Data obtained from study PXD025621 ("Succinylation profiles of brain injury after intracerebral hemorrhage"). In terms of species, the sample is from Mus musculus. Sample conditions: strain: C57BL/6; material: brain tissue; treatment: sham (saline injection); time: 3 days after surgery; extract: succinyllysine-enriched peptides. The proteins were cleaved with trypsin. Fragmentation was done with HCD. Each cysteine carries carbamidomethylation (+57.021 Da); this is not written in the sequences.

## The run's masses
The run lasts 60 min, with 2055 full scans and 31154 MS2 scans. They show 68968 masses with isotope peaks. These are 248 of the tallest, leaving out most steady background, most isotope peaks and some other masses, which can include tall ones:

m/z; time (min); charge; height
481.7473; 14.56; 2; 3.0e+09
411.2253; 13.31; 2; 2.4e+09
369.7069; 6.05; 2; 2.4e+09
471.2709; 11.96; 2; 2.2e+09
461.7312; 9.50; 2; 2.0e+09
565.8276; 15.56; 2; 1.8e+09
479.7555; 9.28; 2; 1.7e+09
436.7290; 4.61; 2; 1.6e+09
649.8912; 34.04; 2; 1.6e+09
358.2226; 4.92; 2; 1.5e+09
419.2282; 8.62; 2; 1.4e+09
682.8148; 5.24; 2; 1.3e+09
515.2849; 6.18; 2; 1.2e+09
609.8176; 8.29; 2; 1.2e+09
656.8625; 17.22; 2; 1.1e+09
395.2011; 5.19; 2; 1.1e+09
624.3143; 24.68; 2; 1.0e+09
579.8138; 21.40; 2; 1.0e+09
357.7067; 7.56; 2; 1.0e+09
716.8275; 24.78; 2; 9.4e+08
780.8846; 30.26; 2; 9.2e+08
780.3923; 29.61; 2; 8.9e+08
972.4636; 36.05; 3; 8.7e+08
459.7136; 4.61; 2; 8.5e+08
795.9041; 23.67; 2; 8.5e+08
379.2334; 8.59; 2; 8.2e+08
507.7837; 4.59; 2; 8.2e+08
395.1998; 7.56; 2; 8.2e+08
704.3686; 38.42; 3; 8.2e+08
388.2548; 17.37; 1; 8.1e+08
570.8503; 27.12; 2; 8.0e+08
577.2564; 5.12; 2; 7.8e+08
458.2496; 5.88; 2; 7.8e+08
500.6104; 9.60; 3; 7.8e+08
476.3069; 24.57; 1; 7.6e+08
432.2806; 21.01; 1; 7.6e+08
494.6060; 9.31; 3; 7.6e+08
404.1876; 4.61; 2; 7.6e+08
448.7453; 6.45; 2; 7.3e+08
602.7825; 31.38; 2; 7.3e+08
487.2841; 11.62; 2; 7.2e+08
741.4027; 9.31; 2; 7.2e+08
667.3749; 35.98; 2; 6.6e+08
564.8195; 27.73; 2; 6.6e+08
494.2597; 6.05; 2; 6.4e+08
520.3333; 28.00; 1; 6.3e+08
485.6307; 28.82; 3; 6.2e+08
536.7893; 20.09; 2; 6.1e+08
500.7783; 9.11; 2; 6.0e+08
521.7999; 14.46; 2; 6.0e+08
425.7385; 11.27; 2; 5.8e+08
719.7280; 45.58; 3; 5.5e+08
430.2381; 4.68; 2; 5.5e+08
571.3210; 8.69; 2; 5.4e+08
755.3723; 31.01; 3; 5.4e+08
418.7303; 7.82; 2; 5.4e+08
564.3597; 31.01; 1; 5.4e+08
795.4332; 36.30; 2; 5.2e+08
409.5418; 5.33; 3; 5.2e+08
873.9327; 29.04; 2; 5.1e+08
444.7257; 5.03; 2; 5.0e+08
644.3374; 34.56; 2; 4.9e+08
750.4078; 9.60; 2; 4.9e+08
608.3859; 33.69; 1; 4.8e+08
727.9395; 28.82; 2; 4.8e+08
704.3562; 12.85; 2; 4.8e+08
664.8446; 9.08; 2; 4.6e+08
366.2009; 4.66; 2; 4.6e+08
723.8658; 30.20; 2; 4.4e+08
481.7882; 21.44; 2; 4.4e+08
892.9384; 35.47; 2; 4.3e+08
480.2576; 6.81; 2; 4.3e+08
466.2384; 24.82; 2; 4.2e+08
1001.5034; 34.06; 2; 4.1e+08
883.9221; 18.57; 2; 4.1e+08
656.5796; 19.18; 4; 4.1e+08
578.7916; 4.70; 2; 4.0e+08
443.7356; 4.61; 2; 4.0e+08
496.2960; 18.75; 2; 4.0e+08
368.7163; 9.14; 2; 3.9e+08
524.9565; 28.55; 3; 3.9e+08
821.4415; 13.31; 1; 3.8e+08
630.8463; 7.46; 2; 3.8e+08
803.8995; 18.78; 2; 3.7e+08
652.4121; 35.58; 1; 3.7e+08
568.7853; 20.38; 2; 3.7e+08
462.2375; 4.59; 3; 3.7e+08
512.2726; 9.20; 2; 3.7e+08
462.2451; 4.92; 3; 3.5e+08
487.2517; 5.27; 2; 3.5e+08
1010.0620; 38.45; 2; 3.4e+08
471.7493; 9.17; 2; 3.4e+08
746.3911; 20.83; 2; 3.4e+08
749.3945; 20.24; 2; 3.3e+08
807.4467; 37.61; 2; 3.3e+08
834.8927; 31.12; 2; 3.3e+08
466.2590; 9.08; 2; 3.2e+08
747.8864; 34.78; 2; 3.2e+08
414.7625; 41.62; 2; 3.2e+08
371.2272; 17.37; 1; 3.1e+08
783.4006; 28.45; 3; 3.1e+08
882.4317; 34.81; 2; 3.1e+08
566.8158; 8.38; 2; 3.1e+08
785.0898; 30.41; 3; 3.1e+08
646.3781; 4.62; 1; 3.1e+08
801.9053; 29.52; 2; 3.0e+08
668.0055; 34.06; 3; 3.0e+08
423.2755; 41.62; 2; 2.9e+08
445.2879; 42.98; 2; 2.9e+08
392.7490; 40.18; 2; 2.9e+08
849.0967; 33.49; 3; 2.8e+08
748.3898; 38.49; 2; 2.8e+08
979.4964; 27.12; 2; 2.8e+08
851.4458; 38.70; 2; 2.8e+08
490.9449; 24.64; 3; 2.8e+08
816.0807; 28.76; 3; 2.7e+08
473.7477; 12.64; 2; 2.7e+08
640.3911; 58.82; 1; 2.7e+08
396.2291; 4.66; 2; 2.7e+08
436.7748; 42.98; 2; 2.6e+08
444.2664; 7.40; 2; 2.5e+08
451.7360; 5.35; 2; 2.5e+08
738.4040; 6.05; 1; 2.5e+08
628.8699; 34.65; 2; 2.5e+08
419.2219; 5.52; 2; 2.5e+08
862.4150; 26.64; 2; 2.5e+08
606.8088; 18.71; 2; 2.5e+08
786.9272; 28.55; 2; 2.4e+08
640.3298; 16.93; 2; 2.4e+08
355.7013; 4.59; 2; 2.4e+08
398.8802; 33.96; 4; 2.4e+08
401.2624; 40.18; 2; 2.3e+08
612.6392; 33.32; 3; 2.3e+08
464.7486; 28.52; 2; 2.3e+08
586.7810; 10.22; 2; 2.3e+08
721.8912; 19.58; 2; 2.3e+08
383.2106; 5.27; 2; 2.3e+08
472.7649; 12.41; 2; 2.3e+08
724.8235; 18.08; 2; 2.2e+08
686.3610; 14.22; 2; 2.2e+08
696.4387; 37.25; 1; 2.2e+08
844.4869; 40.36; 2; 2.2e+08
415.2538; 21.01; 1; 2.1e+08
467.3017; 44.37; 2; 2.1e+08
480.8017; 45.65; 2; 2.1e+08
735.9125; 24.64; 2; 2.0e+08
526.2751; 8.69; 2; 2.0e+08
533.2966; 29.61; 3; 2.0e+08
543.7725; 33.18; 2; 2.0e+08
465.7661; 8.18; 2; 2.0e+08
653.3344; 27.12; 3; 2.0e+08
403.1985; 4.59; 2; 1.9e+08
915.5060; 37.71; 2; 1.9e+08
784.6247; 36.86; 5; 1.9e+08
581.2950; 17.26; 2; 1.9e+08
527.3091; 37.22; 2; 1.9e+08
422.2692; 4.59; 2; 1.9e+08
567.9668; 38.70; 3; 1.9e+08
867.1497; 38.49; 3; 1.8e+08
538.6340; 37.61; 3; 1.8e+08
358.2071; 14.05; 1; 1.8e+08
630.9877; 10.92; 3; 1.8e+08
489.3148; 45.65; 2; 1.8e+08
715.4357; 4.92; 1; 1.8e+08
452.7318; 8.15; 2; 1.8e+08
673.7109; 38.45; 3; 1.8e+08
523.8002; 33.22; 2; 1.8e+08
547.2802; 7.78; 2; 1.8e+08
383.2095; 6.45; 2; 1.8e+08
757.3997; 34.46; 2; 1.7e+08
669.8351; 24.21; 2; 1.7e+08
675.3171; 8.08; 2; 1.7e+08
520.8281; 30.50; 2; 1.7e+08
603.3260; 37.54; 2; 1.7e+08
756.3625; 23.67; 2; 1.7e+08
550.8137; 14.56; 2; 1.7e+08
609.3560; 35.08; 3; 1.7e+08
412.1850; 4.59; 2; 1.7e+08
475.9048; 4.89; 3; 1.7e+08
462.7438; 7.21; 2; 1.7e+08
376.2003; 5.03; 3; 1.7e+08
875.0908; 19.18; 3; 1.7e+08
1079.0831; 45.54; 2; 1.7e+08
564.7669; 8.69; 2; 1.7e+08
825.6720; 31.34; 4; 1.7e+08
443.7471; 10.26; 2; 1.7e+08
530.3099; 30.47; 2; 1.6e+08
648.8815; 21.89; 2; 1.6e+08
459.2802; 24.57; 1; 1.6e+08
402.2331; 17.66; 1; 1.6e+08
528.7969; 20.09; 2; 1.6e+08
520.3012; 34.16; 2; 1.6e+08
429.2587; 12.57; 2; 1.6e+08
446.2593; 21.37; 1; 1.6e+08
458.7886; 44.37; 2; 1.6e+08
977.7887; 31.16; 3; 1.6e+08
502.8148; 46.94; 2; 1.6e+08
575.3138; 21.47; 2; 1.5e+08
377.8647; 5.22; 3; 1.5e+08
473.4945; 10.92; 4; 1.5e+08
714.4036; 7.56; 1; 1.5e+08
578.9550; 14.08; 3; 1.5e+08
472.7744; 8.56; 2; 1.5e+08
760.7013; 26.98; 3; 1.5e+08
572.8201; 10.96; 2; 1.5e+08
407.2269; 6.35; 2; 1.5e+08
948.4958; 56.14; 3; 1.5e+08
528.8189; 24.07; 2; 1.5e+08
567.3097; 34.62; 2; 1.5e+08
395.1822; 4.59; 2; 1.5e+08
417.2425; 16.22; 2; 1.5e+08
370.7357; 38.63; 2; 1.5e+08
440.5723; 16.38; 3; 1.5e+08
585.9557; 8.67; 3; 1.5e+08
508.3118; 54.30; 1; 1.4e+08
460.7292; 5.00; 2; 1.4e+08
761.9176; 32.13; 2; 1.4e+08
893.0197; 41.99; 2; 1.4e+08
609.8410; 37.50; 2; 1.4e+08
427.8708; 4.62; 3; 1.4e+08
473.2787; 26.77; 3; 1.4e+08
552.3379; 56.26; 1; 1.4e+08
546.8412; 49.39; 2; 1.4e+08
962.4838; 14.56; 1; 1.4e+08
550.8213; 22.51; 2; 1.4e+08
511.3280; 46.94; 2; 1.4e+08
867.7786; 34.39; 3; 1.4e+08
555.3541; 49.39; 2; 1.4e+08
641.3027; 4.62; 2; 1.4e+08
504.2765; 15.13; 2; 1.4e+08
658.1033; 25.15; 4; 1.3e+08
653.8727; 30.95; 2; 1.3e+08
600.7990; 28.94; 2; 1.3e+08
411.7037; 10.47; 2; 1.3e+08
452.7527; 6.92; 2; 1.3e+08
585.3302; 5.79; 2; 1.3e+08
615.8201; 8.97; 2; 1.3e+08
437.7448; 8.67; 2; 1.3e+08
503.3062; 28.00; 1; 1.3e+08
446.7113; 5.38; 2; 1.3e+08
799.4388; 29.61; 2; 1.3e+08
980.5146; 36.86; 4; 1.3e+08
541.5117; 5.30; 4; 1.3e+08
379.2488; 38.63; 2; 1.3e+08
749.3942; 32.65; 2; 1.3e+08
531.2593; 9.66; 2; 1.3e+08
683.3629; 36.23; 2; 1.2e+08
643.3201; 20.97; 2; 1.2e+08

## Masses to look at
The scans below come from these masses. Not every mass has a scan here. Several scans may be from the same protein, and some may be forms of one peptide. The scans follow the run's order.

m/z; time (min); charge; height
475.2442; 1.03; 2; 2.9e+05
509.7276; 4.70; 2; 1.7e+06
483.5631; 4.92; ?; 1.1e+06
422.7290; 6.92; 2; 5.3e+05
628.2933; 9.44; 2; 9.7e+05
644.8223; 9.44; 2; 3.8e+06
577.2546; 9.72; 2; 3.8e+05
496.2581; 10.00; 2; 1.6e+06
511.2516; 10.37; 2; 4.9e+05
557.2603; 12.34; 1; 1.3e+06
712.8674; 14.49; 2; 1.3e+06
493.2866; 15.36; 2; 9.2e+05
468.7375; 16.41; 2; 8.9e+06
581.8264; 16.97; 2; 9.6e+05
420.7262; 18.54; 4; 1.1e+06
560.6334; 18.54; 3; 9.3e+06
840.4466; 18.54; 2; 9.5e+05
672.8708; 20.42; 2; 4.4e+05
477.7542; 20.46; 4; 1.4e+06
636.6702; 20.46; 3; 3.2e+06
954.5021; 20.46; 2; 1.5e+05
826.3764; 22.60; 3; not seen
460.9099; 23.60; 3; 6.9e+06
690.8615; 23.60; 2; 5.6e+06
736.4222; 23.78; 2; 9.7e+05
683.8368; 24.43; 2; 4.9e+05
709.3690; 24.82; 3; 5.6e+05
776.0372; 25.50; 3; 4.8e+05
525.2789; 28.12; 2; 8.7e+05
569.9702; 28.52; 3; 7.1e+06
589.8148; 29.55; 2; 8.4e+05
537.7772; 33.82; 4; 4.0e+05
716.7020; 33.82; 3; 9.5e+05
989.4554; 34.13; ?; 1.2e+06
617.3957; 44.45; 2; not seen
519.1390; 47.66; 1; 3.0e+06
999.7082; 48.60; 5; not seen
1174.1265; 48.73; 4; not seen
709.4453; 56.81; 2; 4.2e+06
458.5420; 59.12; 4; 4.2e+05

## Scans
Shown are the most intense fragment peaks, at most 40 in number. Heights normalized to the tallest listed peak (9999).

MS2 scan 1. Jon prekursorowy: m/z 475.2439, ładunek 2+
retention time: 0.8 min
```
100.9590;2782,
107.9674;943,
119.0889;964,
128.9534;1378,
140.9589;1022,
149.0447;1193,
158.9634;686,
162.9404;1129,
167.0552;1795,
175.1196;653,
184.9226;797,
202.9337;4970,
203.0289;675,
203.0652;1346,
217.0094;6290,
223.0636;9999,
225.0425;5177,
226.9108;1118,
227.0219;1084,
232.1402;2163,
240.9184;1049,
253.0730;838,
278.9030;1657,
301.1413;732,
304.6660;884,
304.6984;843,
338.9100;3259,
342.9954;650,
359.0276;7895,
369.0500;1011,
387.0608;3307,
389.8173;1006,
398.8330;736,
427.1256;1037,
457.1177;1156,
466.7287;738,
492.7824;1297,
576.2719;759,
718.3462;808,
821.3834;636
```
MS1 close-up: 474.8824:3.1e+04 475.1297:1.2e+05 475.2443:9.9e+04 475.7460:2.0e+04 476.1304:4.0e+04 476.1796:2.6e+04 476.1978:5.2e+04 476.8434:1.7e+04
Matched peaks: none made
Best candidate: unidentified

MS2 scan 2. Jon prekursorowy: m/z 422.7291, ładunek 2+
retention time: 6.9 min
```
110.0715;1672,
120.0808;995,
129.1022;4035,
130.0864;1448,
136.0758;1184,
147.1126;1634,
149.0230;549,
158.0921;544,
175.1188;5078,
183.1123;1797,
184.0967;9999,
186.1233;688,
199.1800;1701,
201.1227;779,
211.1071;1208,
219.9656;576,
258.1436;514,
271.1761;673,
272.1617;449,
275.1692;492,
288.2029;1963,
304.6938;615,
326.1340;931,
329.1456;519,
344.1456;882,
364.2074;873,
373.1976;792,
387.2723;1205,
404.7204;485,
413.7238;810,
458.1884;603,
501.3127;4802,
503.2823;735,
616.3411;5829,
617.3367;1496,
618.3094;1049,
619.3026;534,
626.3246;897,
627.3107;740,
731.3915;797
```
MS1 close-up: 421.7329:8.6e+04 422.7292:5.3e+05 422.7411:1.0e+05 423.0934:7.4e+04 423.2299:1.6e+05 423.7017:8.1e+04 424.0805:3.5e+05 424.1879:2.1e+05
Matched peaks: 147.1126 = y1, 503.2823 = y5, 617.3367 = y6, 627.3107 = b6, 129.1022 = y1-H2O, 130.0864 = y1-NH3, 201.1227 = y2-NH3, 211.1071 = b2-NH3, 413.7238 = p-H2O++
Best candidate: QVNDAVAK - 85%

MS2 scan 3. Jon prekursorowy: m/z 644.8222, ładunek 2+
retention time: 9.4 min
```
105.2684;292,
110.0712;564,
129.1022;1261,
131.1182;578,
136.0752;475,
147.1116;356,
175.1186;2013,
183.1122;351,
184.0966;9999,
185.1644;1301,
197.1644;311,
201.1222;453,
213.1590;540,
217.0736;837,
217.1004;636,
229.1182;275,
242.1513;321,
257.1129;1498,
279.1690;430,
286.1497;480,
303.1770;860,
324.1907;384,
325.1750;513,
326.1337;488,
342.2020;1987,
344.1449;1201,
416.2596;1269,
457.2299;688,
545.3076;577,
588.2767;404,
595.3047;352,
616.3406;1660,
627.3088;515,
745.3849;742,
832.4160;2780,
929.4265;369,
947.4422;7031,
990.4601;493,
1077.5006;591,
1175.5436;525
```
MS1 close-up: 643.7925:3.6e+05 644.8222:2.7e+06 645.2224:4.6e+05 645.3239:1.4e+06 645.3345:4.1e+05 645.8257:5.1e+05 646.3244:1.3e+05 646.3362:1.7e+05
Matched peaks: 175.1186 = y1, 303.1770 = y2, 416.2596 = y3, 545.3076 = y4, 616.3406 = y5, 745.3849 = y6, 832.4160 = y7, 947.4422 = y8, 1175.5436 = y9, 588.2767 = y9++, 342.2020 = b2, 457.2299 = b3, 286.1497 = y2-NH3, 929.4265 = y8-H2O, 324.1907 = b2-H2O, 325.1750 = b2-NH3, 242.1513 = internal LQ, 344.1449 = internal K(+100.02)D
Best candidate: LK(+100.02)DSEAELQR - 99%

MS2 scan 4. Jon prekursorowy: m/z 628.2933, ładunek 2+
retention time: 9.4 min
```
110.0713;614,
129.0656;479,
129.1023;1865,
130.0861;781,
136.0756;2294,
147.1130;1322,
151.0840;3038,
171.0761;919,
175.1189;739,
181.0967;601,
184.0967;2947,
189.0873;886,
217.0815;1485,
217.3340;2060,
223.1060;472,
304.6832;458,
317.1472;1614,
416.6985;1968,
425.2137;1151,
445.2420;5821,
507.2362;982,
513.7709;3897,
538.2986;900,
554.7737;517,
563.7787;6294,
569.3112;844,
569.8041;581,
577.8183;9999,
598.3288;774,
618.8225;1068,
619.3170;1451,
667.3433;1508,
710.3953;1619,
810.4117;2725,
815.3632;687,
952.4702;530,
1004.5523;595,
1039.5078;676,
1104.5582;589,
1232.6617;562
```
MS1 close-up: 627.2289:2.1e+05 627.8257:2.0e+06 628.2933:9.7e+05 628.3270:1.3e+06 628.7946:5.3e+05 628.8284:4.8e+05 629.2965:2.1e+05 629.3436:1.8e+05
Matched peaks: 175.1189 = y1, 425.2137 = y3, 538.2986 = y4, 667.3433 = y5, 952.4702 = y7, 1039.5078 = y8, 217.0815 = b2, 189.0873 = a2, 136.0756 = imm(Y)
Best candidate: TDSGK(+100.02)EISYR - 90%

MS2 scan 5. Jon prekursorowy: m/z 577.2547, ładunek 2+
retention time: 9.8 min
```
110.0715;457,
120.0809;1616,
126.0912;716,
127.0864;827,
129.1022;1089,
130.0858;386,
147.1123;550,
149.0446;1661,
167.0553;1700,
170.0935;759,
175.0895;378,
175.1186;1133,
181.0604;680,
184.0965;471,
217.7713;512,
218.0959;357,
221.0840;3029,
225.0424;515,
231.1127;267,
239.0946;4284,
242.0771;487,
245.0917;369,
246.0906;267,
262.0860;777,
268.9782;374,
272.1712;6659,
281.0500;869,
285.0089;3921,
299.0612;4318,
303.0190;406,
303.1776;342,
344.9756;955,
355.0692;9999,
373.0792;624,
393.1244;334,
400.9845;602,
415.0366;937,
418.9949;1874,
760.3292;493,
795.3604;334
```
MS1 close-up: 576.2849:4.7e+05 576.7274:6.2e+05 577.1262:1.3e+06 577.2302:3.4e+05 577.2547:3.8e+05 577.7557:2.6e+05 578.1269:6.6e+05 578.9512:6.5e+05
Matched peaks: none made
Best candidate: none found

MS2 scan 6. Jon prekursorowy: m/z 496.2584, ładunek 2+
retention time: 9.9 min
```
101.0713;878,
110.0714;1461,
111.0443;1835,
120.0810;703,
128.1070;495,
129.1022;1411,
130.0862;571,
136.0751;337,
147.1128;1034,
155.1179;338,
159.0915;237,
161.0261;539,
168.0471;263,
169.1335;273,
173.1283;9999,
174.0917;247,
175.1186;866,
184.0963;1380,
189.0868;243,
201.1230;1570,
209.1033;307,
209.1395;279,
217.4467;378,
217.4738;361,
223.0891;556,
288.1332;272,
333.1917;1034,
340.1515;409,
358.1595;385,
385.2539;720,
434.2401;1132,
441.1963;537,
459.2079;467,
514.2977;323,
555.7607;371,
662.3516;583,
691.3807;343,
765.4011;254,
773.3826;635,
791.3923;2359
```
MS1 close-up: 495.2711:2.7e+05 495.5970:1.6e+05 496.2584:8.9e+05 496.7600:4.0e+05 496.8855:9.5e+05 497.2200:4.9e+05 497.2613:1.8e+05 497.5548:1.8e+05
Matched peaks: 147.1128 = y1, 333.1917 = y2, 434.2401 = y3, 662.3516 = y4, 791.3923 = y5, 201.1230 = b2, 129.1022 = y1-H2O, 130.0862 = y1-NH3, 773.3826 = y5-H2O, 173.1283 = a2, 288.1332 = internal TW, 340.1515 = internal EK(+100.02)-H2O, 358.1595 = internal EK(+100.02), 441.1963 = internal EK(+100.02)T-H2O, 459.2079 = internal EK(+100.02)T, 159.0915 = imm(W)
Best candidate: TVEK(+100.02)TWK - 99%

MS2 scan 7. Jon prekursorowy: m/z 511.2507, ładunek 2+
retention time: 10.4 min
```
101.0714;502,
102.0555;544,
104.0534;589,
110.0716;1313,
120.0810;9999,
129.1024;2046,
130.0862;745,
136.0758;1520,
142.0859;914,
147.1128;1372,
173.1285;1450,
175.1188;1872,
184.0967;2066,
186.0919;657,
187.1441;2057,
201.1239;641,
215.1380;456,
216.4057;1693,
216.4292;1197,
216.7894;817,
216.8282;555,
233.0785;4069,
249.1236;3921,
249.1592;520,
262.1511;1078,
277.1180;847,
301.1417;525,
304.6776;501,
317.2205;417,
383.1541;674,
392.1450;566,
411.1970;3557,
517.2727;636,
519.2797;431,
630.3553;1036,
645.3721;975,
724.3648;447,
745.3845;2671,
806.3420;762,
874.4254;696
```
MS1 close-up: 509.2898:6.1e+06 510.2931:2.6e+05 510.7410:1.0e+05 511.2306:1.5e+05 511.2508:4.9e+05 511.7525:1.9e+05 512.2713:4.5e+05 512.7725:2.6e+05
Matched peaks: 175.1188 = y1, 517.2727 = y3, 630.3553 = y4, 745.3845 = y5, 874.4254 = y6, 277.1180 = b2, 392.1450 = b3, 249.1236 = a2, 102.0555 = imm(E), 120.0810 = imm(F)
Best candidate: FEDLNK(+100.02)R - 99%

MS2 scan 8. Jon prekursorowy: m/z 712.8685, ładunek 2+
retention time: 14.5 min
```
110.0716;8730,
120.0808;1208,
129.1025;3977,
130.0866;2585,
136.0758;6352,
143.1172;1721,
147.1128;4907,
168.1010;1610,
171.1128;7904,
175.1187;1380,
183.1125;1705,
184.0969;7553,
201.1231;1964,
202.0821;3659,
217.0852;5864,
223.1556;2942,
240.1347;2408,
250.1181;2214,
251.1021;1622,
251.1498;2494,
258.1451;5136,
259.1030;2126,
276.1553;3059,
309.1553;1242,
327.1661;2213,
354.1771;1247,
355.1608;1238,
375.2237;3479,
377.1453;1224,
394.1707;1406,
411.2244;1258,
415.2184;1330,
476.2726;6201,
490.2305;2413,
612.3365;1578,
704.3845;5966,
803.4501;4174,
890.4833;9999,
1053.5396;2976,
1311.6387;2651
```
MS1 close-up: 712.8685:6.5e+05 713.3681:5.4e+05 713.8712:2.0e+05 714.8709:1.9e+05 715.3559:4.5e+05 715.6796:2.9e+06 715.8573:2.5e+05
Matched peaks: 147.1128 = y1, 276.1553 = y2, 375.2237 = y3, 476.2726 = y4, 704.3845 = y5, 803.4501 = y6, 890.4833 = y7, 1053.5396 = y8, 1311.6387 = y11, 171.1128 = b2, 258.1451 = b3, 129.1025 = y1-H2O, 130.0866 = y1-NH3, 240.1347 = b3-H2O, 354.1771 = b4-H2O, 355.1608 = b4-NH3, 143.1172 = a2, 183.1125 = internal TV-H2O, 201.1231 = internal TV, 202.0821 = internal SN, 251.1021 = internal YS, 259.1030 = internal GSN, 415.2184 = internal SVK(+100.02), 136.0758 = imm(Y)
Best candidate: IGSNYSVK(+100.02)TVEK - 99%

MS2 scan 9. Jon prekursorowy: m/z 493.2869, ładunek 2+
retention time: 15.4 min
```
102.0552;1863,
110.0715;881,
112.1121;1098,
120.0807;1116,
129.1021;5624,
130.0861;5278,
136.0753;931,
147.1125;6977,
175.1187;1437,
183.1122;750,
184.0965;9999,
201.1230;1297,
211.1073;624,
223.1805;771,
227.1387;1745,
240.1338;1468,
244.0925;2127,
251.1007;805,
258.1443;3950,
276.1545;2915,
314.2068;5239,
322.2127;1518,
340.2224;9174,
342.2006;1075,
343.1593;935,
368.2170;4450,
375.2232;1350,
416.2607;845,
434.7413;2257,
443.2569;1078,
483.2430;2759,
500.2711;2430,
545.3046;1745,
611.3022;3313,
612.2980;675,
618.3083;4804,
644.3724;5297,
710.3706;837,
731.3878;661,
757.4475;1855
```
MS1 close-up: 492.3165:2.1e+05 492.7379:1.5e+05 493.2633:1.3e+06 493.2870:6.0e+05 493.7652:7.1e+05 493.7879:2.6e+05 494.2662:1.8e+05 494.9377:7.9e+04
Matched peaks: 175.1187 = y1, 416.2607 = y3, 545.3046 = y4, 644.3724 = y5, 757.4475 = y6, 342.2006 = b2, 201.1230 = a1, 314.2068 = a2, 102.0552 = imm(E)
Best candidate: K(+100.02)LVEQLR - 99%

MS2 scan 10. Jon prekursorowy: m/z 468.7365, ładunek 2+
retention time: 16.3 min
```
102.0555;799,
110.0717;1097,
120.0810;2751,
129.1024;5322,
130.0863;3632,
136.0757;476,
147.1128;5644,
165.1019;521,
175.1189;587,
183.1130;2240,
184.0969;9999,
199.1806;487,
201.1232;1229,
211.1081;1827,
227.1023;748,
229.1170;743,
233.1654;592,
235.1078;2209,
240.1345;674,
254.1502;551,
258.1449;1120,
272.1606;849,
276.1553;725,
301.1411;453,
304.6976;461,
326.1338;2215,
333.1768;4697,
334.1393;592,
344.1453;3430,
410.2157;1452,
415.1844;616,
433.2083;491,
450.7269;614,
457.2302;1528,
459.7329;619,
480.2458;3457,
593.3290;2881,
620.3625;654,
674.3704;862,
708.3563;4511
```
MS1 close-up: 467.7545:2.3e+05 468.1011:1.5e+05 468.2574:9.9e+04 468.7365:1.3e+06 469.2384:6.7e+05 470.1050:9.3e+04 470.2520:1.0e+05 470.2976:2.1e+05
Matched peaks: 147.1128 = y1, 276.1553 = y2, 333.1768 = y3, 480.2458 = y4, 593.3290 = y5, 708.3563 = y6, 344.1453 = b2, 457.2302 = b3, 129.1024 = y1-H2O, 130.0863 = y1-NH3, 258.1449 = y2-H2O, 326.1338 = b2-H2O, 201.1232 = a1, 459.7329 = p-H2O++, 229.1170 = internal DL, 334.1393 = internal FGE, 433.2083 = internal DLFG, 102.0555 = imm(E), 120.0810 = imm(F)
Best candidate: K(+100.02)DLFGEK - 99%

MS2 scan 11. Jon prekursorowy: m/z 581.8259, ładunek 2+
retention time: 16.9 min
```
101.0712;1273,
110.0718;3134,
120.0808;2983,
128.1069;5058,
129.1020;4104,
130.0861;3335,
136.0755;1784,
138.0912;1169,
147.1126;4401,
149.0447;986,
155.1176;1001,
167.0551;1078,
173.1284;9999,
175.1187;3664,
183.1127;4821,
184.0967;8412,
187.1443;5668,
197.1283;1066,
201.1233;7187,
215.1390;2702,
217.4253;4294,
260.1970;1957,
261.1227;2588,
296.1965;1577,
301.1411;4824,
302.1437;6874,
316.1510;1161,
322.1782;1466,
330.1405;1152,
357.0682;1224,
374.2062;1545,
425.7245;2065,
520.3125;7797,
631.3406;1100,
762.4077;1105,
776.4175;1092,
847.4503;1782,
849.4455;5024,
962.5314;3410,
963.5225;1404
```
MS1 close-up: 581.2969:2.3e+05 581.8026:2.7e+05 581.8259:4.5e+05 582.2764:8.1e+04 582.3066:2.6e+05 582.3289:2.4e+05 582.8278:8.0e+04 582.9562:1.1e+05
Matched peaks: 147.1126 = y1, 260.1970 = y2, 520.3125 = y4, 762.4077 = y6, 849.4455 = y7, 962.5314 = y8, 201.1233 = b2, 129.1020 = y1-H2O, 130.0861 = y1-NH3, 631.3406 = y5-NH3, 183.1127 = b2-H2O, 296.1965 = b3-H2O, 173.1284 = a2, 187.1443 = internal TL-CO, 197.1283 = internal TL-H2O, 215.1390 = internal TL, 261.1227 = internal PY, 330.1405 = internal SNQ, 374.2062 = internal PYI, 101.0712 = imm(Q), 136.0755 = imm(Y)
Best candidate: VTLSNQPYIK - 98%

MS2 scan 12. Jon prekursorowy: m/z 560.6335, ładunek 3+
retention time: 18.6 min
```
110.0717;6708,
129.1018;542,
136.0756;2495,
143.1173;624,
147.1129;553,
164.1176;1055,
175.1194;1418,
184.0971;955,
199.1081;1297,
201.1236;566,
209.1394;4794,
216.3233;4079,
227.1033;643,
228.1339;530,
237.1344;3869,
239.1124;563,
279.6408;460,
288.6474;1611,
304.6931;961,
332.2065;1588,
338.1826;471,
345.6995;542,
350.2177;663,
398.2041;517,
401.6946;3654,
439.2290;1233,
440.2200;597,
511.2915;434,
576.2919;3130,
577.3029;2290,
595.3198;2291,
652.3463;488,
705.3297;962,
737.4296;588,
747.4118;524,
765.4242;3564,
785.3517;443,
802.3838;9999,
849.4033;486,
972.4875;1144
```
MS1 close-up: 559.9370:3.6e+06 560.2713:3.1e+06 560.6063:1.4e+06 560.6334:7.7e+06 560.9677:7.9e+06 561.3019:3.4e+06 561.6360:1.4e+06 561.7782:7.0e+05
Matched peaks: 175.1194 = y1, 338.1826 = y2, 439.2290 = y3, 576.2919 = y4, 288.6474 = y4++, 705.3297 = y5, 802.3838 = y6, 401.6946 = y6++, 972.4875 = y8, 237.1344 = b2, 350.2177 = b3, 595.3198 = b6, 765.4242 = b8, 279.6408 = y4-H2O++, 785.3517 = y6-NH3, 332.2065 = b3-H2O, 577.3029 = b6-H2O, 345.6995 = b7-H2O++, 747.4118 = b8-H2O, 209.1394 = a2, 737.4296 = a8, 199.1081 = internal PE-CO, 201.1236 = internal LS, 227.1033 = internal PE, 239.1124 = internal HT, 110.0717 = imm(H), 136.0756 = imm(Y)
Best candidate: HVLSGTLGIPEHTYR - 99%

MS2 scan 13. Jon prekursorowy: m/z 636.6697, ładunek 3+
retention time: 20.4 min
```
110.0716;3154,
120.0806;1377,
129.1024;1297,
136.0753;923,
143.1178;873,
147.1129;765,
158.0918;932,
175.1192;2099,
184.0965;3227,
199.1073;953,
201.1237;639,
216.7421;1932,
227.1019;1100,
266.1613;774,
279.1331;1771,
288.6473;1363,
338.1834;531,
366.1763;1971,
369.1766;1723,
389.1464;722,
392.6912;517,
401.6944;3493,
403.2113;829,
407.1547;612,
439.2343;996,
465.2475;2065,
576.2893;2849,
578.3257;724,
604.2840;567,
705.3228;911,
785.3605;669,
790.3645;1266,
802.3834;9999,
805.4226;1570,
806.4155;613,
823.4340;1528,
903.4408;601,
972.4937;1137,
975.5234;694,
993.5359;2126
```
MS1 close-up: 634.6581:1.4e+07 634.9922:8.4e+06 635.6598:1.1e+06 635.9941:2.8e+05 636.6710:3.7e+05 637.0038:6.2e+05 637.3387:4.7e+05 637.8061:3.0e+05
Compared with scan 12, this peptide measures about 228.11 Da heavier. The peaks in common include scan 12's y2, y3, y4, y4++, y5, y6, y6++ and y8. Moved by the same mass: scan 12's b2 to 465.2475 (b3 here), b3 to 578.3257 (b4 here), b6 to 823.4340 (b7 here), b8 to 993.5359 (b9 here).
Matched peaks: 175.1192 = y1, 338.1834 = y2, 439.2343 = y3, 576.2893 = y4, 288.6473 = y4++, 705.3228 = y5, 802.3834 = y6, 401.6944 = y6++, 972.4937 = y8, 366.1763 = b2, 465.2475 = b3, 578.3257 = b4, 823.4340 = b7, 993.5359 = b9, 158.0918 = y1-NH3, 785.3605 = y6-NH3, 392.6912 = y6-H2O++, 805.4226 = b7-H2O, 806.4155 = b7-NH3, 403.2113 = b7-H2O++, 975.5234 = b9-H2O, 201.1237 = a1, 199.1073 = internal PE-CO, 227.1019 = internal PE, 110.0716 = imm(H), 136.0753 = imm(Y)
Best candidate: K(+100.02)HVLSGTLGIPEHTYR - 99%

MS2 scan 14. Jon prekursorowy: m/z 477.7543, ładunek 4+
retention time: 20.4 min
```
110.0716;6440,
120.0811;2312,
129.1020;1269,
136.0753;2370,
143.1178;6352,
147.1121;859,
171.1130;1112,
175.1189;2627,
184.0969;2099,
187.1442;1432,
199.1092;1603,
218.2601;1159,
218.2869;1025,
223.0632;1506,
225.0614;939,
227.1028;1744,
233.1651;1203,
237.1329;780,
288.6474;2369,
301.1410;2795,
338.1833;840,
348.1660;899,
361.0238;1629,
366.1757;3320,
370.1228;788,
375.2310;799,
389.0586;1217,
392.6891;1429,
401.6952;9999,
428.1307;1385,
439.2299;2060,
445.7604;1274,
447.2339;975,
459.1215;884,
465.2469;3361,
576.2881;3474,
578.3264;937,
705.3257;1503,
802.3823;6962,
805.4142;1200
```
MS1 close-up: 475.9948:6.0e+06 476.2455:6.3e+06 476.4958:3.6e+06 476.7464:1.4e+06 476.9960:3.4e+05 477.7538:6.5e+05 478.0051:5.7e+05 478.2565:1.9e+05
Same neutral mass as scan 13, at another charge and at about the same time. Shared peaks include scan 13's y1, y2, y3, y4, y4++, y5, y6 and y6++.
Matched peaks: 175.1189 = y1, 338.1833 = y2, 439.2299 = y3, 576.2881 = y4, 288.6474 = y4++, 705.3257 = y5, 802.3823 = y6, 401.6952 = y6++, 366.1757 = b2, 465.2469 = b3, 578.3264 = b4, 392.6891 = y6-H2O++, 348.1660 = b2-H2O, 447.2339 = b3-H2O, 805.4142 = b7-H2O, 143.1178 = internal LG-CO, 171.1130 = internal LG, 199.1092 = internal PE-CO, 227.1028 = internal PE, 237.1329 = internal HV, 110.0716 = imm(H), 136.0753 = imm(Y)
Best candidate: K(+100.02)HVLSGTLGIPEHTYR - 99%

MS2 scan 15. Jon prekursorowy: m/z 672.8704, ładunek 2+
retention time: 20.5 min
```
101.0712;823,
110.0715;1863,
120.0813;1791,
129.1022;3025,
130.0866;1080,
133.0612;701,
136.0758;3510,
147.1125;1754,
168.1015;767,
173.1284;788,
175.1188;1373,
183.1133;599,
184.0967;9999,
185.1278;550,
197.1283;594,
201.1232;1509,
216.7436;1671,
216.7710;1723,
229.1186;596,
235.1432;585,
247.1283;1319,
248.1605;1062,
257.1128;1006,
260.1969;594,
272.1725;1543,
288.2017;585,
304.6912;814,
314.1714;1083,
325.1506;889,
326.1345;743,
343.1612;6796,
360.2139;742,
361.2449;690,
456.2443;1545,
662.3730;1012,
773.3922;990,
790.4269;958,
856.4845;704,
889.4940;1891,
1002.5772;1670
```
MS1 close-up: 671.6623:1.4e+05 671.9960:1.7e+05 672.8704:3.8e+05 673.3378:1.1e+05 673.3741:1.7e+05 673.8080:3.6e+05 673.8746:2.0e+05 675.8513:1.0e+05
Matched peaks: 147.1125 = y1, 248.1605 = y2, 361.2449 = y3, 662.3730 = y6, 790.4269 = y7, 889.4940 = y8, 1002.5772 = y9, 343.1612 = b2, 456.2443 = b3, 129.1022 = y1-H2O, 130.0866 = y1-NH3, 773.3922 = y7-NH3, 325.1506 = b2-H2O, 326.1345 = b2-NH3, 314.1714 = internal AEL, 101.0712 = imm(Q)
Best candidate: NK(+100.02)LVQTAELTK - 99%

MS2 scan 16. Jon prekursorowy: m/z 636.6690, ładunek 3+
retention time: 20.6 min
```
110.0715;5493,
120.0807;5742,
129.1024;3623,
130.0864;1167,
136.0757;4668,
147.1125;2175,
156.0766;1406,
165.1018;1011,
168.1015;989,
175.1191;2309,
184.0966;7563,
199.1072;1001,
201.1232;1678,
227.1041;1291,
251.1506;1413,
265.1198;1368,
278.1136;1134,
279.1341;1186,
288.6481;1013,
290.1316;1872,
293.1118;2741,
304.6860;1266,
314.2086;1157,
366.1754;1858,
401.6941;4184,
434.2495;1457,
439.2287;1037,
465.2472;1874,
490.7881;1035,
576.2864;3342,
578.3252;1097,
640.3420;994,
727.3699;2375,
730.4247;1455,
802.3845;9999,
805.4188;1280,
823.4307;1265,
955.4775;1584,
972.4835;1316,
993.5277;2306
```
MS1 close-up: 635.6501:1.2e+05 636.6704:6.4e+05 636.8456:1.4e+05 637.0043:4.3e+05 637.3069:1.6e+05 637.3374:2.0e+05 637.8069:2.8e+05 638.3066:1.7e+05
The same precursor as scan 13 and at about the same time. The peaks in common include that scan's b9, y1, y3, y4, y4++, y6, y6++ and y8.
Matched peaks: 175.1191 = y1, 439.2287 = y3, 576.2864 = y4, 288.6481 = y4++, 802.3845 = y6, 401.6941 = y6++, 972.4835 = y8, 366.1754 = b2, 465.2472 = b3, 578.3252 = b4, 823.4307 = b7, 993.5277 = b9, 955.4775 = y8-NH3, 805.4188 = b7-H2O, 201.1232 = a1, 199.1072 = internal PE-CO, 227.1041 = internal PE, 265.1198 = internal TY, 110.0715 = imm(H), 136.0757 = imm(Y)
Best candidate: K(+100.02)HVLSGTLGIPEHTYR - 99%

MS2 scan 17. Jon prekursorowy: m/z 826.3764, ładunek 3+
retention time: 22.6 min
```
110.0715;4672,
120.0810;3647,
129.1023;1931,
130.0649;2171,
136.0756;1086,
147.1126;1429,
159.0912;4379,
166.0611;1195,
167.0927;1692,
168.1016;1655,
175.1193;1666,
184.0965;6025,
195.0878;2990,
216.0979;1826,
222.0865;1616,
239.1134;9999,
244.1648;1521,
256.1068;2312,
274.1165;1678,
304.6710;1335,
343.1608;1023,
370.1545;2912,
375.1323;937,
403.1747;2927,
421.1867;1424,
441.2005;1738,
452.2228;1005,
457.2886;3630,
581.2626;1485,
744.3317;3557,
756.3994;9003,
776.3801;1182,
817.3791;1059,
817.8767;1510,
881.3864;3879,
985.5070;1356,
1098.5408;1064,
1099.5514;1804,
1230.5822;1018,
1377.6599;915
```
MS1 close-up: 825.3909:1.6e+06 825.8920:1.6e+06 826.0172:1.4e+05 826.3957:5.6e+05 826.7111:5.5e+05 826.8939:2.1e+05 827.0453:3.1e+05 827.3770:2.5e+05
Matched peaks: 175.1193 = y1, 452.2228 = y3, 581.2626 = y4, 744.3317 = y5, 881.3864 = y6, 441.2005 = y6++, 239.1134 = b2, 370.1545 = b3, 375.1323 = internal MQD, 110.0715 = imm(H), 136.0756 = imm(Y)
Best candidate: THMQDLK(+100.02)DVTNNVHYENYR - 90%

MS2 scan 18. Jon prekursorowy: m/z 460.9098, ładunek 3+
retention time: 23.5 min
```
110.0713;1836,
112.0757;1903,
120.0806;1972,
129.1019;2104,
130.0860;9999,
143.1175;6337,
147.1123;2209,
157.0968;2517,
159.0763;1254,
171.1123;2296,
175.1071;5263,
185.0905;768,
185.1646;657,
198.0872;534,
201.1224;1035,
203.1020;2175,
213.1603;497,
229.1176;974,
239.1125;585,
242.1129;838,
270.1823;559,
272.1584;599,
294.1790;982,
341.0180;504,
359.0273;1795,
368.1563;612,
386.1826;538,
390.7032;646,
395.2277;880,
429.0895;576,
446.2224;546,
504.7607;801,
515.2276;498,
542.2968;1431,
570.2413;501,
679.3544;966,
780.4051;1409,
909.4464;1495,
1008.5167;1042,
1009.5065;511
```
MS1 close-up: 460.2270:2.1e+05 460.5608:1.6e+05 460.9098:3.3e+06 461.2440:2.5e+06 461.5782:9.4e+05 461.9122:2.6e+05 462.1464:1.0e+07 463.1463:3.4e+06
Matched peaks: 147.1123 = y1, 294.1790 = y2, 395.2277 = y3, 542.2968 = y4, 679.3544 = y5, 780.4051 = y6, 390.7032 = y6++, 909.4464 = y7, 1008.5167 = y8, 504.7607 = y8++, 203.1020 = b2, 129.1019 = y1-H2O, 130.0860 = y1-NH3, 446.2224 = y7-H2O++, 185.0905 = b2-H2O, 242.1129 = b3-H2O, 175.1071 = a2, 143.1175 = internal GI-CO, 159.0763 = internal TG, 171.1123 = internal GI, 185.1646 = internal IV-CO, 201.1224 = internal VE-CO, 213.1603 = internal IV, 229.1176 = internal VE, 239.1125 = internal TH, 270.1823 = internal GIV, 272.1584 = internal TGI, 368.1563 = internal ETH, 386.1826 = internal THF, 110.0713 = imm(H), 120.0806 = imm(F)
Best candidate: TTGIVETHFTFK - 99%

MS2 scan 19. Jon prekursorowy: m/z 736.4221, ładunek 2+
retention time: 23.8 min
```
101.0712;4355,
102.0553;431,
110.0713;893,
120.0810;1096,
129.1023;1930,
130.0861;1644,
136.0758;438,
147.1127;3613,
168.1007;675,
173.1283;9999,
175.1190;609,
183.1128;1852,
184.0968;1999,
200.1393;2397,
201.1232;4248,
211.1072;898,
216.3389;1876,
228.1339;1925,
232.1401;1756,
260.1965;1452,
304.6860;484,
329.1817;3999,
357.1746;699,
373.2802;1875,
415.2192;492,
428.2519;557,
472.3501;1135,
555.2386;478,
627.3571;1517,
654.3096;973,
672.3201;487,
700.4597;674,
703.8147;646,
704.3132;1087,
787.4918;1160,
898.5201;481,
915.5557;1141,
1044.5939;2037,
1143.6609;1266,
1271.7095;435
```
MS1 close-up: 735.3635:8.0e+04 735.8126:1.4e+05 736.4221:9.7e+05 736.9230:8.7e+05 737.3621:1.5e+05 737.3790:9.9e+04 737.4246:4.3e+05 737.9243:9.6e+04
Matched peaks: 147.1127 = y1, 260.1965 = y2, 373.2802 = y3, 472.3501 = y4, 700.4597 = y5, 787.4918 = y6, 915.5557 = y7, 1044.5939 = y8, 1143.6609 = y9, 1271.7095 = y10, 201.1232 = b2, 329.1817 = b3, 428.2519 = b4, 129.1023 = y1-H2O, 130.0861 = y1-NH3, 898.5201 = y7-NH3, 627.3571 = y10-H2O++, 183.1128 = b2-H2O, 173.1283 = a2, 200.1393 = internal VQ-CO, 228.1339 = internal VQ, 357.1746 = internal QVE, 415.2192 = internal SK(+100.02)V, 101.0712 = imm(Q), 102.0553 = imm(E)
Best candidate: TVQVEQSK(+100.02)VLIK - 99%

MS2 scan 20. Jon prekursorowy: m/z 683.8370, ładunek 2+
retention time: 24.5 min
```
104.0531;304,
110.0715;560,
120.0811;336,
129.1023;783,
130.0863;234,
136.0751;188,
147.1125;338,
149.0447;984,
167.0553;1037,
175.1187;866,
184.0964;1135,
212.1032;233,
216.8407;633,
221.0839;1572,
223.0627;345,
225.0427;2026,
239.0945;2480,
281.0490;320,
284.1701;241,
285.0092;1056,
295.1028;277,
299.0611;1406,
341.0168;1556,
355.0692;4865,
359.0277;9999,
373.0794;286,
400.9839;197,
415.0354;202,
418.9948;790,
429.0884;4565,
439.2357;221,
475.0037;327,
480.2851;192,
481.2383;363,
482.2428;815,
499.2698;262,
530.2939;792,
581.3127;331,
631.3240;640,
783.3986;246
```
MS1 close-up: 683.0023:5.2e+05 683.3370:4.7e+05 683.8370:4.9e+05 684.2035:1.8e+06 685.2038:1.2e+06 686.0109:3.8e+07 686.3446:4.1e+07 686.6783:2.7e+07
Matched peaks: 147.1125 = y1, 284.1701 = y2, 783.3986 = y6, 129.1023 = y1-H2O, 130.0863 = y1-NH3, 104.0531 = imm(M), 110.0715 = imm(H)
Best candidate: (-17.03)-QIMK(+100.02)EIQEHK - 90%

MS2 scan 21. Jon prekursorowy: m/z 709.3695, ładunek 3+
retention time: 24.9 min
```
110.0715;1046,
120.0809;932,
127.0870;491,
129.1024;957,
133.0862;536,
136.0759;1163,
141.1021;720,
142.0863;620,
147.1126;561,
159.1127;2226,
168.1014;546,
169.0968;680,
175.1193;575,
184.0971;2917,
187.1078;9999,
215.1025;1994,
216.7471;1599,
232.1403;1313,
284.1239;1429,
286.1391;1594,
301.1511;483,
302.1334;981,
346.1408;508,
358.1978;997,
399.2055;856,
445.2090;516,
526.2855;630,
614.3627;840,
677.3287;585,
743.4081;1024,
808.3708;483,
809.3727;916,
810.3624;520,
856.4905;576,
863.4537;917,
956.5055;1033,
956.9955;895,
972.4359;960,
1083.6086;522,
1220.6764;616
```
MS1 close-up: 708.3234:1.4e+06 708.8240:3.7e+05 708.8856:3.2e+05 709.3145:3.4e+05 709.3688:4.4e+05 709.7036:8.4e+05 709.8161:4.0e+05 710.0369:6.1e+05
Matched peaks: 147.1126 = y1, 614.3627 = y5, 743.4081 = y6, 856.4905 = y7, 1083.6086 = y9, 1220.6764 = y10, 863.4537 = y13++, 956.5055 = y15++, 215.1025 = b2, 302.1334 = b3, 129.1024 = y1-H2O, 284.1239 = b3-H2O, 445.2090 = b7-NH3++, 187.1078 = a2, 301.1511 = internal SVN, 110.0715 = imm(H), 136.0759 = imm(Y)
Best candidate: DVSVNYK(+100.02)HNLIEVRPDK - 99%

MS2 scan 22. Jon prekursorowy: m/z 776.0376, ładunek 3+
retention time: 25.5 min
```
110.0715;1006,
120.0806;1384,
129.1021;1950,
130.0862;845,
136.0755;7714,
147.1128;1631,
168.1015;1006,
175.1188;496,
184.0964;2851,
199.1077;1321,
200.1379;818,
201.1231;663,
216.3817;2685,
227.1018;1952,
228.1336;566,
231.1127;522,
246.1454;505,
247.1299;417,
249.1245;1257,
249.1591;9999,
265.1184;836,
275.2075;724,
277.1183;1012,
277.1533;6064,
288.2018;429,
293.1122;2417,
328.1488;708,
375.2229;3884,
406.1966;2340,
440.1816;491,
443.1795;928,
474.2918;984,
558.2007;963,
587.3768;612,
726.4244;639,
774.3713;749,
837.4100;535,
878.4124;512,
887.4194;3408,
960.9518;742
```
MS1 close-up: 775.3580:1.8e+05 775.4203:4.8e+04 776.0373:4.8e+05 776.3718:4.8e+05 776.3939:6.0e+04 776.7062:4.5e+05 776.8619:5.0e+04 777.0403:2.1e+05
Matched peaks: 147.1128 = y1, 375.2229 = y2, 474.2918 = y3, 587.3768 = y4, 774.3713 = y12++, 887.4194 = y14++, 960.9518 = y15++, 277.1533 = b2, 406.1966 = b3, 129.1021 = y1-H2O, 130.0862 = y1-NH3, 878.4124 = y14-H2O++, 249.1591 = a2, 199.1077 = internal PE-CO, 227.1018 = internal PE, 249.1245 = internal EF-CO, 265.1184 = internal YE-CO, 277.1183 = internal EF, 293.1122 = internal YE, 328.1488 = internal PET, 440.1816 = internal YEF, 443.1795 = internal PETD, 558.2007 = internal PETDD, 120.0806 = imm(F), 136.0755 = imm(Y)
Best candidate: IYEFPETDDEEENKLVK(+100.02)K - 90%

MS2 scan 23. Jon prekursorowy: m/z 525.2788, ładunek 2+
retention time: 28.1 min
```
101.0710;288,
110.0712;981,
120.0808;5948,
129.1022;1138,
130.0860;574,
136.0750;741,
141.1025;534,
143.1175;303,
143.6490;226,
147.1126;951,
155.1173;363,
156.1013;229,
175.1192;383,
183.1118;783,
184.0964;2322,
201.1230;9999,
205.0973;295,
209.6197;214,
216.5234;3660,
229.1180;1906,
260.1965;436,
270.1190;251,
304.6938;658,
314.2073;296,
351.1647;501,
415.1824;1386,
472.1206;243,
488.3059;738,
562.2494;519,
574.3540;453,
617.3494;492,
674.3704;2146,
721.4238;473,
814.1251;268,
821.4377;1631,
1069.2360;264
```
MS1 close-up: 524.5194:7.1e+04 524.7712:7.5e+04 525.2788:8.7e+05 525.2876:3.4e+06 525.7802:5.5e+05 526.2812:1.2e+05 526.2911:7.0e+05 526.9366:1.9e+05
Matched peaks: 147.1126 = y1, 260.1965 = y2, 488.3059 = y3, 617.3494 = y4, 674.3704 = y5, 821.4377 = y6, 229.1180 = b2, 562.2494 = b5, 129.1022 = y1-H2O, 130.0860 = y1-NH3, 201.1230 = a2, 205.0973 = internal FG, 415.1824 = internal GEK(+100.02), 120.0808 = imm(F)
Best candidate: DLFGEK(+100.02)IK - 99%

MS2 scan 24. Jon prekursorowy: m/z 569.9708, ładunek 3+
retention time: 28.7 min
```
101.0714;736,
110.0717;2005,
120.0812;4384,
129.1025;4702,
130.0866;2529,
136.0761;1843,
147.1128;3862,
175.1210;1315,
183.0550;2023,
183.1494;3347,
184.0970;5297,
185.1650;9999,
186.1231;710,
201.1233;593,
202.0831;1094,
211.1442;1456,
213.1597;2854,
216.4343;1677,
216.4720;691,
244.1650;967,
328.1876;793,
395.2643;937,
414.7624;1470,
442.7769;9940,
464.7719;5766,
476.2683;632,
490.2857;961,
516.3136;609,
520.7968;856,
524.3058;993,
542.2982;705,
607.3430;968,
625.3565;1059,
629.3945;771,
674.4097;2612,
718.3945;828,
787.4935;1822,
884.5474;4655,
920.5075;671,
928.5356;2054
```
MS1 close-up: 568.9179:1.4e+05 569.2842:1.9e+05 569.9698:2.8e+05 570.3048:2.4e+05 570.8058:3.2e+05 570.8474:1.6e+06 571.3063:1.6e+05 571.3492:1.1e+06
Matched peaks: 147.1128 = y1, 542.2982 = y4, 328.1876 = b2, 129.1025 = y1-H2O, 130.0866 = y1-NH3, 110.0717 = imm(H), 120.0812 = imm(F)
Best candidate: VK(+100.02)TTGIVETHFTFK - 60%

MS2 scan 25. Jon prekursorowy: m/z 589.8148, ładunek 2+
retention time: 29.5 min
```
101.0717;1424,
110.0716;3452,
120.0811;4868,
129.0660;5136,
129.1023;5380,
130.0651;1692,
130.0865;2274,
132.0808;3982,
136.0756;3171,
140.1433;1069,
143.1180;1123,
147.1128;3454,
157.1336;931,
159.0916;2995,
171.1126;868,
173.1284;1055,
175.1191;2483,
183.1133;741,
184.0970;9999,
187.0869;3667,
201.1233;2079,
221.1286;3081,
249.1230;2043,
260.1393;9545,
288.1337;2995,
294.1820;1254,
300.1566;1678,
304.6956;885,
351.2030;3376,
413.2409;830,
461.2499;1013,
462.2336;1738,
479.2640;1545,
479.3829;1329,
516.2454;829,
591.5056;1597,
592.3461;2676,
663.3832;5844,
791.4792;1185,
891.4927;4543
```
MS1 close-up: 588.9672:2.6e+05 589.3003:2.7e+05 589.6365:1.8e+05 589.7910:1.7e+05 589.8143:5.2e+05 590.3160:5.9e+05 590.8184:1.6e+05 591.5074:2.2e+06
Matched peaks: 147.1128 = y1, 294.1820 = y2, 351.2030 = y3, 479.2640 = y4, 592.3461 = y5, 663.3832 = y6, 891.4927 = y7, 288.1337 = b2, 516.2454 = b3, 129.1023 = y1-H2O, 130.0865 = y1-NH3, 461.2499 = y4-H2O, 462.2336 = y4-NH3, 260.1393 = a2, 300.1566 = internal K(+100.02)A, 413.2409 = internal K(+100.02)AL, 101.0717 = imm(Q), 120.0811 = imm(F), 159.0916 = imm(W)
Best candidate: TWK(+100.02)ALQGFK - 99%

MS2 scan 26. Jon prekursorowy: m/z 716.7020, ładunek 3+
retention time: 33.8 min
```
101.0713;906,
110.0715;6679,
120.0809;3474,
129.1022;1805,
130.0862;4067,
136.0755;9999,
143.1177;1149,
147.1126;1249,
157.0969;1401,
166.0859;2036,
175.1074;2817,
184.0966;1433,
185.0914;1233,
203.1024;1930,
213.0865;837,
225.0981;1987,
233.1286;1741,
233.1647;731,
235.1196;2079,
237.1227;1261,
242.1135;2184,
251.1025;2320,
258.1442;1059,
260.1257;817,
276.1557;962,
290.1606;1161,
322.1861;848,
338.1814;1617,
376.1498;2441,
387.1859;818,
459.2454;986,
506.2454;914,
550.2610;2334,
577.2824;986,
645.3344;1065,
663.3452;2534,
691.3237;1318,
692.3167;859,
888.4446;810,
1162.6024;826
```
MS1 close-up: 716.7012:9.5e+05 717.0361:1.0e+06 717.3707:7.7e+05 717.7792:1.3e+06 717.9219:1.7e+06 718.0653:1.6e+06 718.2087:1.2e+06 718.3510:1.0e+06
Relative to scan 18, this peptide measures about 767.38 Da heavier. Shared peaks include scan 18's b2. Moved by the same mass, divided by the ion's charge: that scan's y3 to 1162.6024 (y8 here), y8++ to 888.4446 (y13++ here).
Matched peaks: 322.1861 = y2, 459.2454 = y3, 1162.6024 = y8, 888.4446 = y13++, 203.1024 = b2, 260.1257 = b3, 185.0914 = b2-H2O, 242.1135 = b3-H2O, 175.1074 = a2, 110.0715 = imm(H), 120.0809 = imm(F)
Best candidate: TTGIVETHFTFK(+100.02)NLHFR - 90%

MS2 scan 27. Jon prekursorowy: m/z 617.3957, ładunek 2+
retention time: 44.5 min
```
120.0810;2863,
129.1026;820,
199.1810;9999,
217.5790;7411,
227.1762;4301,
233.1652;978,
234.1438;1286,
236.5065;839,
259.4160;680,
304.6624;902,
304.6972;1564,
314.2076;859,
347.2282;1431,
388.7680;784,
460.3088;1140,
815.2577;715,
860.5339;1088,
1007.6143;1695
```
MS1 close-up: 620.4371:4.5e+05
Matched peaks: 234.1438 = y2, 347.2282 = y3, 460.3088 = y4, 860.5339 = y8, 1007.6143 = y9, 227.1762 = b2, 129.1026 = y1-H2O, 199.1810 = a2, 314.2076 = internal SLI, 120.0810 = imm(F)
Best candidate: ILFSSLILISK - 90%

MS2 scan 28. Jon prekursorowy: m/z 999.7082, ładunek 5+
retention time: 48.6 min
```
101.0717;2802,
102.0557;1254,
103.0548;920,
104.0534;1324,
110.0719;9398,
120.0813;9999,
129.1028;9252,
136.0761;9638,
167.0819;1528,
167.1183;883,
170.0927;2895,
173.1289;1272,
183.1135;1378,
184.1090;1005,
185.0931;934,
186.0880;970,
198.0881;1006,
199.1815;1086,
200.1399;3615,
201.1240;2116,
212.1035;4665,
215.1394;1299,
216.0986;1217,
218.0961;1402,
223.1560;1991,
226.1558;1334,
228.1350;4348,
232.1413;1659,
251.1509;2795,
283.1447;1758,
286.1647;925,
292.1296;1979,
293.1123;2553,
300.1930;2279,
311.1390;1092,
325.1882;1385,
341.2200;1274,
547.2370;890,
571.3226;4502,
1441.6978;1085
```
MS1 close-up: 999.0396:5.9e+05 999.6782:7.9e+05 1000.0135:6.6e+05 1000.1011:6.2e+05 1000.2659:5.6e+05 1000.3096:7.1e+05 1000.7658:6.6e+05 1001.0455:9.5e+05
Matched peaks: none made
Best candidate: unassigned

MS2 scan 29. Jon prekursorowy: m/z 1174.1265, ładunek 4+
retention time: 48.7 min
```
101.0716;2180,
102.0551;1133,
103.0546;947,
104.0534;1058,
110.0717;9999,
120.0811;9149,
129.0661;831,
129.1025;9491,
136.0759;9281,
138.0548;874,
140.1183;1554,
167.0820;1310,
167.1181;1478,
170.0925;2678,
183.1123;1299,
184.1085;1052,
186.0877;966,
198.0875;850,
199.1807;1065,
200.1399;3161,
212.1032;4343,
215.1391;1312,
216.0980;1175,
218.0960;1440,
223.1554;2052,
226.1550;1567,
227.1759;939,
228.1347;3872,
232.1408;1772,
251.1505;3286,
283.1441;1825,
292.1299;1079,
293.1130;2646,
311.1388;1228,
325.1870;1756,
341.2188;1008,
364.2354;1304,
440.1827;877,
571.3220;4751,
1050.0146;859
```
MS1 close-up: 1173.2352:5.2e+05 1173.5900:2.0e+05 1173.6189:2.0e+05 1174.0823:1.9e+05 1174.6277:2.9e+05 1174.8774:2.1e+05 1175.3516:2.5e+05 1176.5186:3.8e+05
Matched peaks: none made
Best candidate: unidentified

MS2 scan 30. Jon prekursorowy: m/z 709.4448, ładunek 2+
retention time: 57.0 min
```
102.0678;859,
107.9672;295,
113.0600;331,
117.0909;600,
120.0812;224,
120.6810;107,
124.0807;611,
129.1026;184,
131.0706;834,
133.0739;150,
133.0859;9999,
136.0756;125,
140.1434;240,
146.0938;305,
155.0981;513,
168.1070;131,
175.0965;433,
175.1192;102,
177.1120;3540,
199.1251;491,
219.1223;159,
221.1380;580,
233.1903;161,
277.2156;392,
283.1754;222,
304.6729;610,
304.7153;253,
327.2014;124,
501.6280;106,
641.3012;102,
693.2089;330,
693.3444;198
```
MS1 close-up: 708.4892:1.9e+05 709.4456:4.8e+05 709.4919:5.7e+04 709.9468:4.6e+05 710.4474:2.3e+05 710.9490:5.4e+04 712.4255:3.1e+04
Matched peaks: none made
Best candidate: no peptide assigned

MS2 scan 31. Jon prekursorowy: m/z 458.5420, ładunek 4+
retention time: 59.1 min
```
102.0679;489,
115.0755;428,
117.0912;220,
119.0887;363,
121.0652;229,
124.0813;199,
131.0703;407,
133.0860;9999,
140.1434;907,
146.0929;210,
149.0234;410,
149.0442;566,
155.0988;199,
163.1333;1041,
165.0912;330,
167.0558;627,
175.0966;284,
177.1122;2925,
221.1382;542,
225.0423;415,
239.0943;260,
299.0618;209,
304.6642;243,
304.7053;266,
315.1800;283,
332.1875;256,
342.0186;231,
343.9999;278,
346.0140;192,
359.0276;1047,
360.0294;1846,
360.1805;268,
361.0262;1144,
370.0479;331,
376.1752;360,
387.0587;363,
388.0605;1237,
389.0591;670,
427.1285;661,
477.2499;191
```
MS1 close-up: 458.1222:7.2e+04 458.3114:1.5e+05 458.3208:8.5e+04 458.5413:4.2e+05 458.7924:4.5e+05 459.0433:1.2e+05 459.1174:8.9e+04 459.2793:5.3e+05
Matched peaks: none made
Best candidate: no reliable match

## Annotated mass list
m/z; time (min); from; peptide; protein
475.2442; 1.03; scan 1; unassigned; -
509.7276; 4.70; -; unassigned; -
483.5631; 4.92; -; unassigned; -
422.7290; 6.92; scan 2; QVNDAVAK; -
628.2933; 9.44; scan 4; TDSGK(+100.02)EISYR; Sqor
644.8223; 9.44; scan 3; LK(+100.02)DSEAELQR; Septin7
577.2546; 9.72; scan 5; unassigned; -
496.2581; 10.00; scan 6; TVEK(+100.02)TWK; Sqor (or a close relative)
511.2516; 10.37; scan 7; FEDLNK(+100.02)R; Gnai1 (or a close relative)
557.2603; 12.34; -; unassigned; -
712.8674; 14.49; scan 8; IGSNYSVK(+100.02)TVEK; Sqor
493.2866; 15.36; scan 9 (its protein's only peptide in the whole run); K(+100.02)LVEQLR; Gng7 (rests on one peptide)
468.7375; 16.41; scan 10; K(+100.02)DLFGEK; Gnao1
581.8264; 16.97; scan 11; VTLSNQPYIK; Thy1
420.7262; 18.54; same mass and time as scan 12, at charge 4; HVLSGTLGIPEHTYR; Thy1
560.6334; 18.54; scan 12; HVLSGTLGIPEHTYR; Thy1
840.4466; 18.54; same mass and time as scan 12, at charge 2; HVLSGTLGIPEHTYR; Thy1
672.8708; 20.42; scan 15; NK(+100.02)LVQTAELTK; Gmfb
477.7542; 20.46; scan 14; K(+100.02)HVLSGTLGIPEHTYR; Thy1
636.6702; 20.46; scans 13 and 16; K(+100.02)HVLSGTLGIPEHTYR; Thy1
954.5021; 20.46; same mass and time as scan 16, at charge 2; K(+100.02)HVLSGTLGIPEHTYR; Thy1
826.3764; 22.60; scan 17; THMQDLK(+100.02)DVTNNVHYENYR; Septin7
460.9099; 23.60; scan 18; TTGIVETHFTFK; Gnao1 (or a close relative)
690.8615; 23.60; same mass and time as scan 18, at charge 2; TTGIVETHFTFK; Gnao1 (or a close relative)
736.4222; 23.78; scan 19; TVQVEQSK(+100.02)VLIK; Septin7
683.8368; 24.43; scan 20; (-17.03)-QIMK(+100.02)EIQEHK; Septin7
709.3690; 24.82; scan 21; DVSVNYK(+100.02)HNLIEVRPDK; Sqor
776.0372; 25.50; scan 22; IYEFPETDDEEENKLVK(+100.02)K; Septin7
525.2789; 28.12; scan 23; DLFGEK(+100.02)IK; Gnao1
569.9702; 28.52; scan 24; VK(+100.02)TTGIVETHFTFK (uncertain); Gnao1 (or a close relative), if the peptide is right
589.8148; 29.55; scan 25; TWK(+100.02)ALQGFK; Sqor
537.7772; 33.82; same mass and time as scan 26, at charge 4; TTGIVETHFTFK(+100.02)NLHFR; Gnao1
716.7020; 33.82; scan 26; TTGIVETHFTFK(+100.02)NLHFR; Gnao1
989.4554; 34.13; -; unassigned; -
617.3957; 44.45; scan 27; ILFSSLILISK; Cse1l
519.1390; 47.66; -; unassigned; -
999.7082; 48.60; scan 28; unassigned; -
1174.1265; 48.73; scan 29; unassigned; -
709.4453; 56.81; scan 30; unassigned; -
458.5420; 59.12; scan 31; unassigned; -

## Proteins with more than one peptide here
- Scans 3, 17, 19, 20 and 22: 5 peptides of Septin-7 (Septin7, O55131). These scans cover residues 89-100, 209-218, 221-238, 291-309 and 371-380 of its 436 residues.
- Scans 4, 6, 8, 21 and 25: 5 peptides of Sulfide:quinone oxidoreductase, mitochondrial (Sqor, Q9R112). These scans cover residues 130-139, 166-186 and 254-270 of its 450 residues. 1 of the peptides could also come from a close relative.
- Scans 10, 18, 23 and 26: 4 peptides of Guanine nucleotide-binding protein G(o) subunit alpha (Gnao1, P18872). These scans cover residues 182-198 and 272-280 of its 354 residues. 1 of the peptides could also come from a close relative. Scan 24 may belong here too.
- Scans 11, 12, 13, 14 and 16: 3 peptides of Thy-1 membrane glycoprotein (Thy1, P01831). These scans cover residues 61-76 and 79-88 of its 162 residues.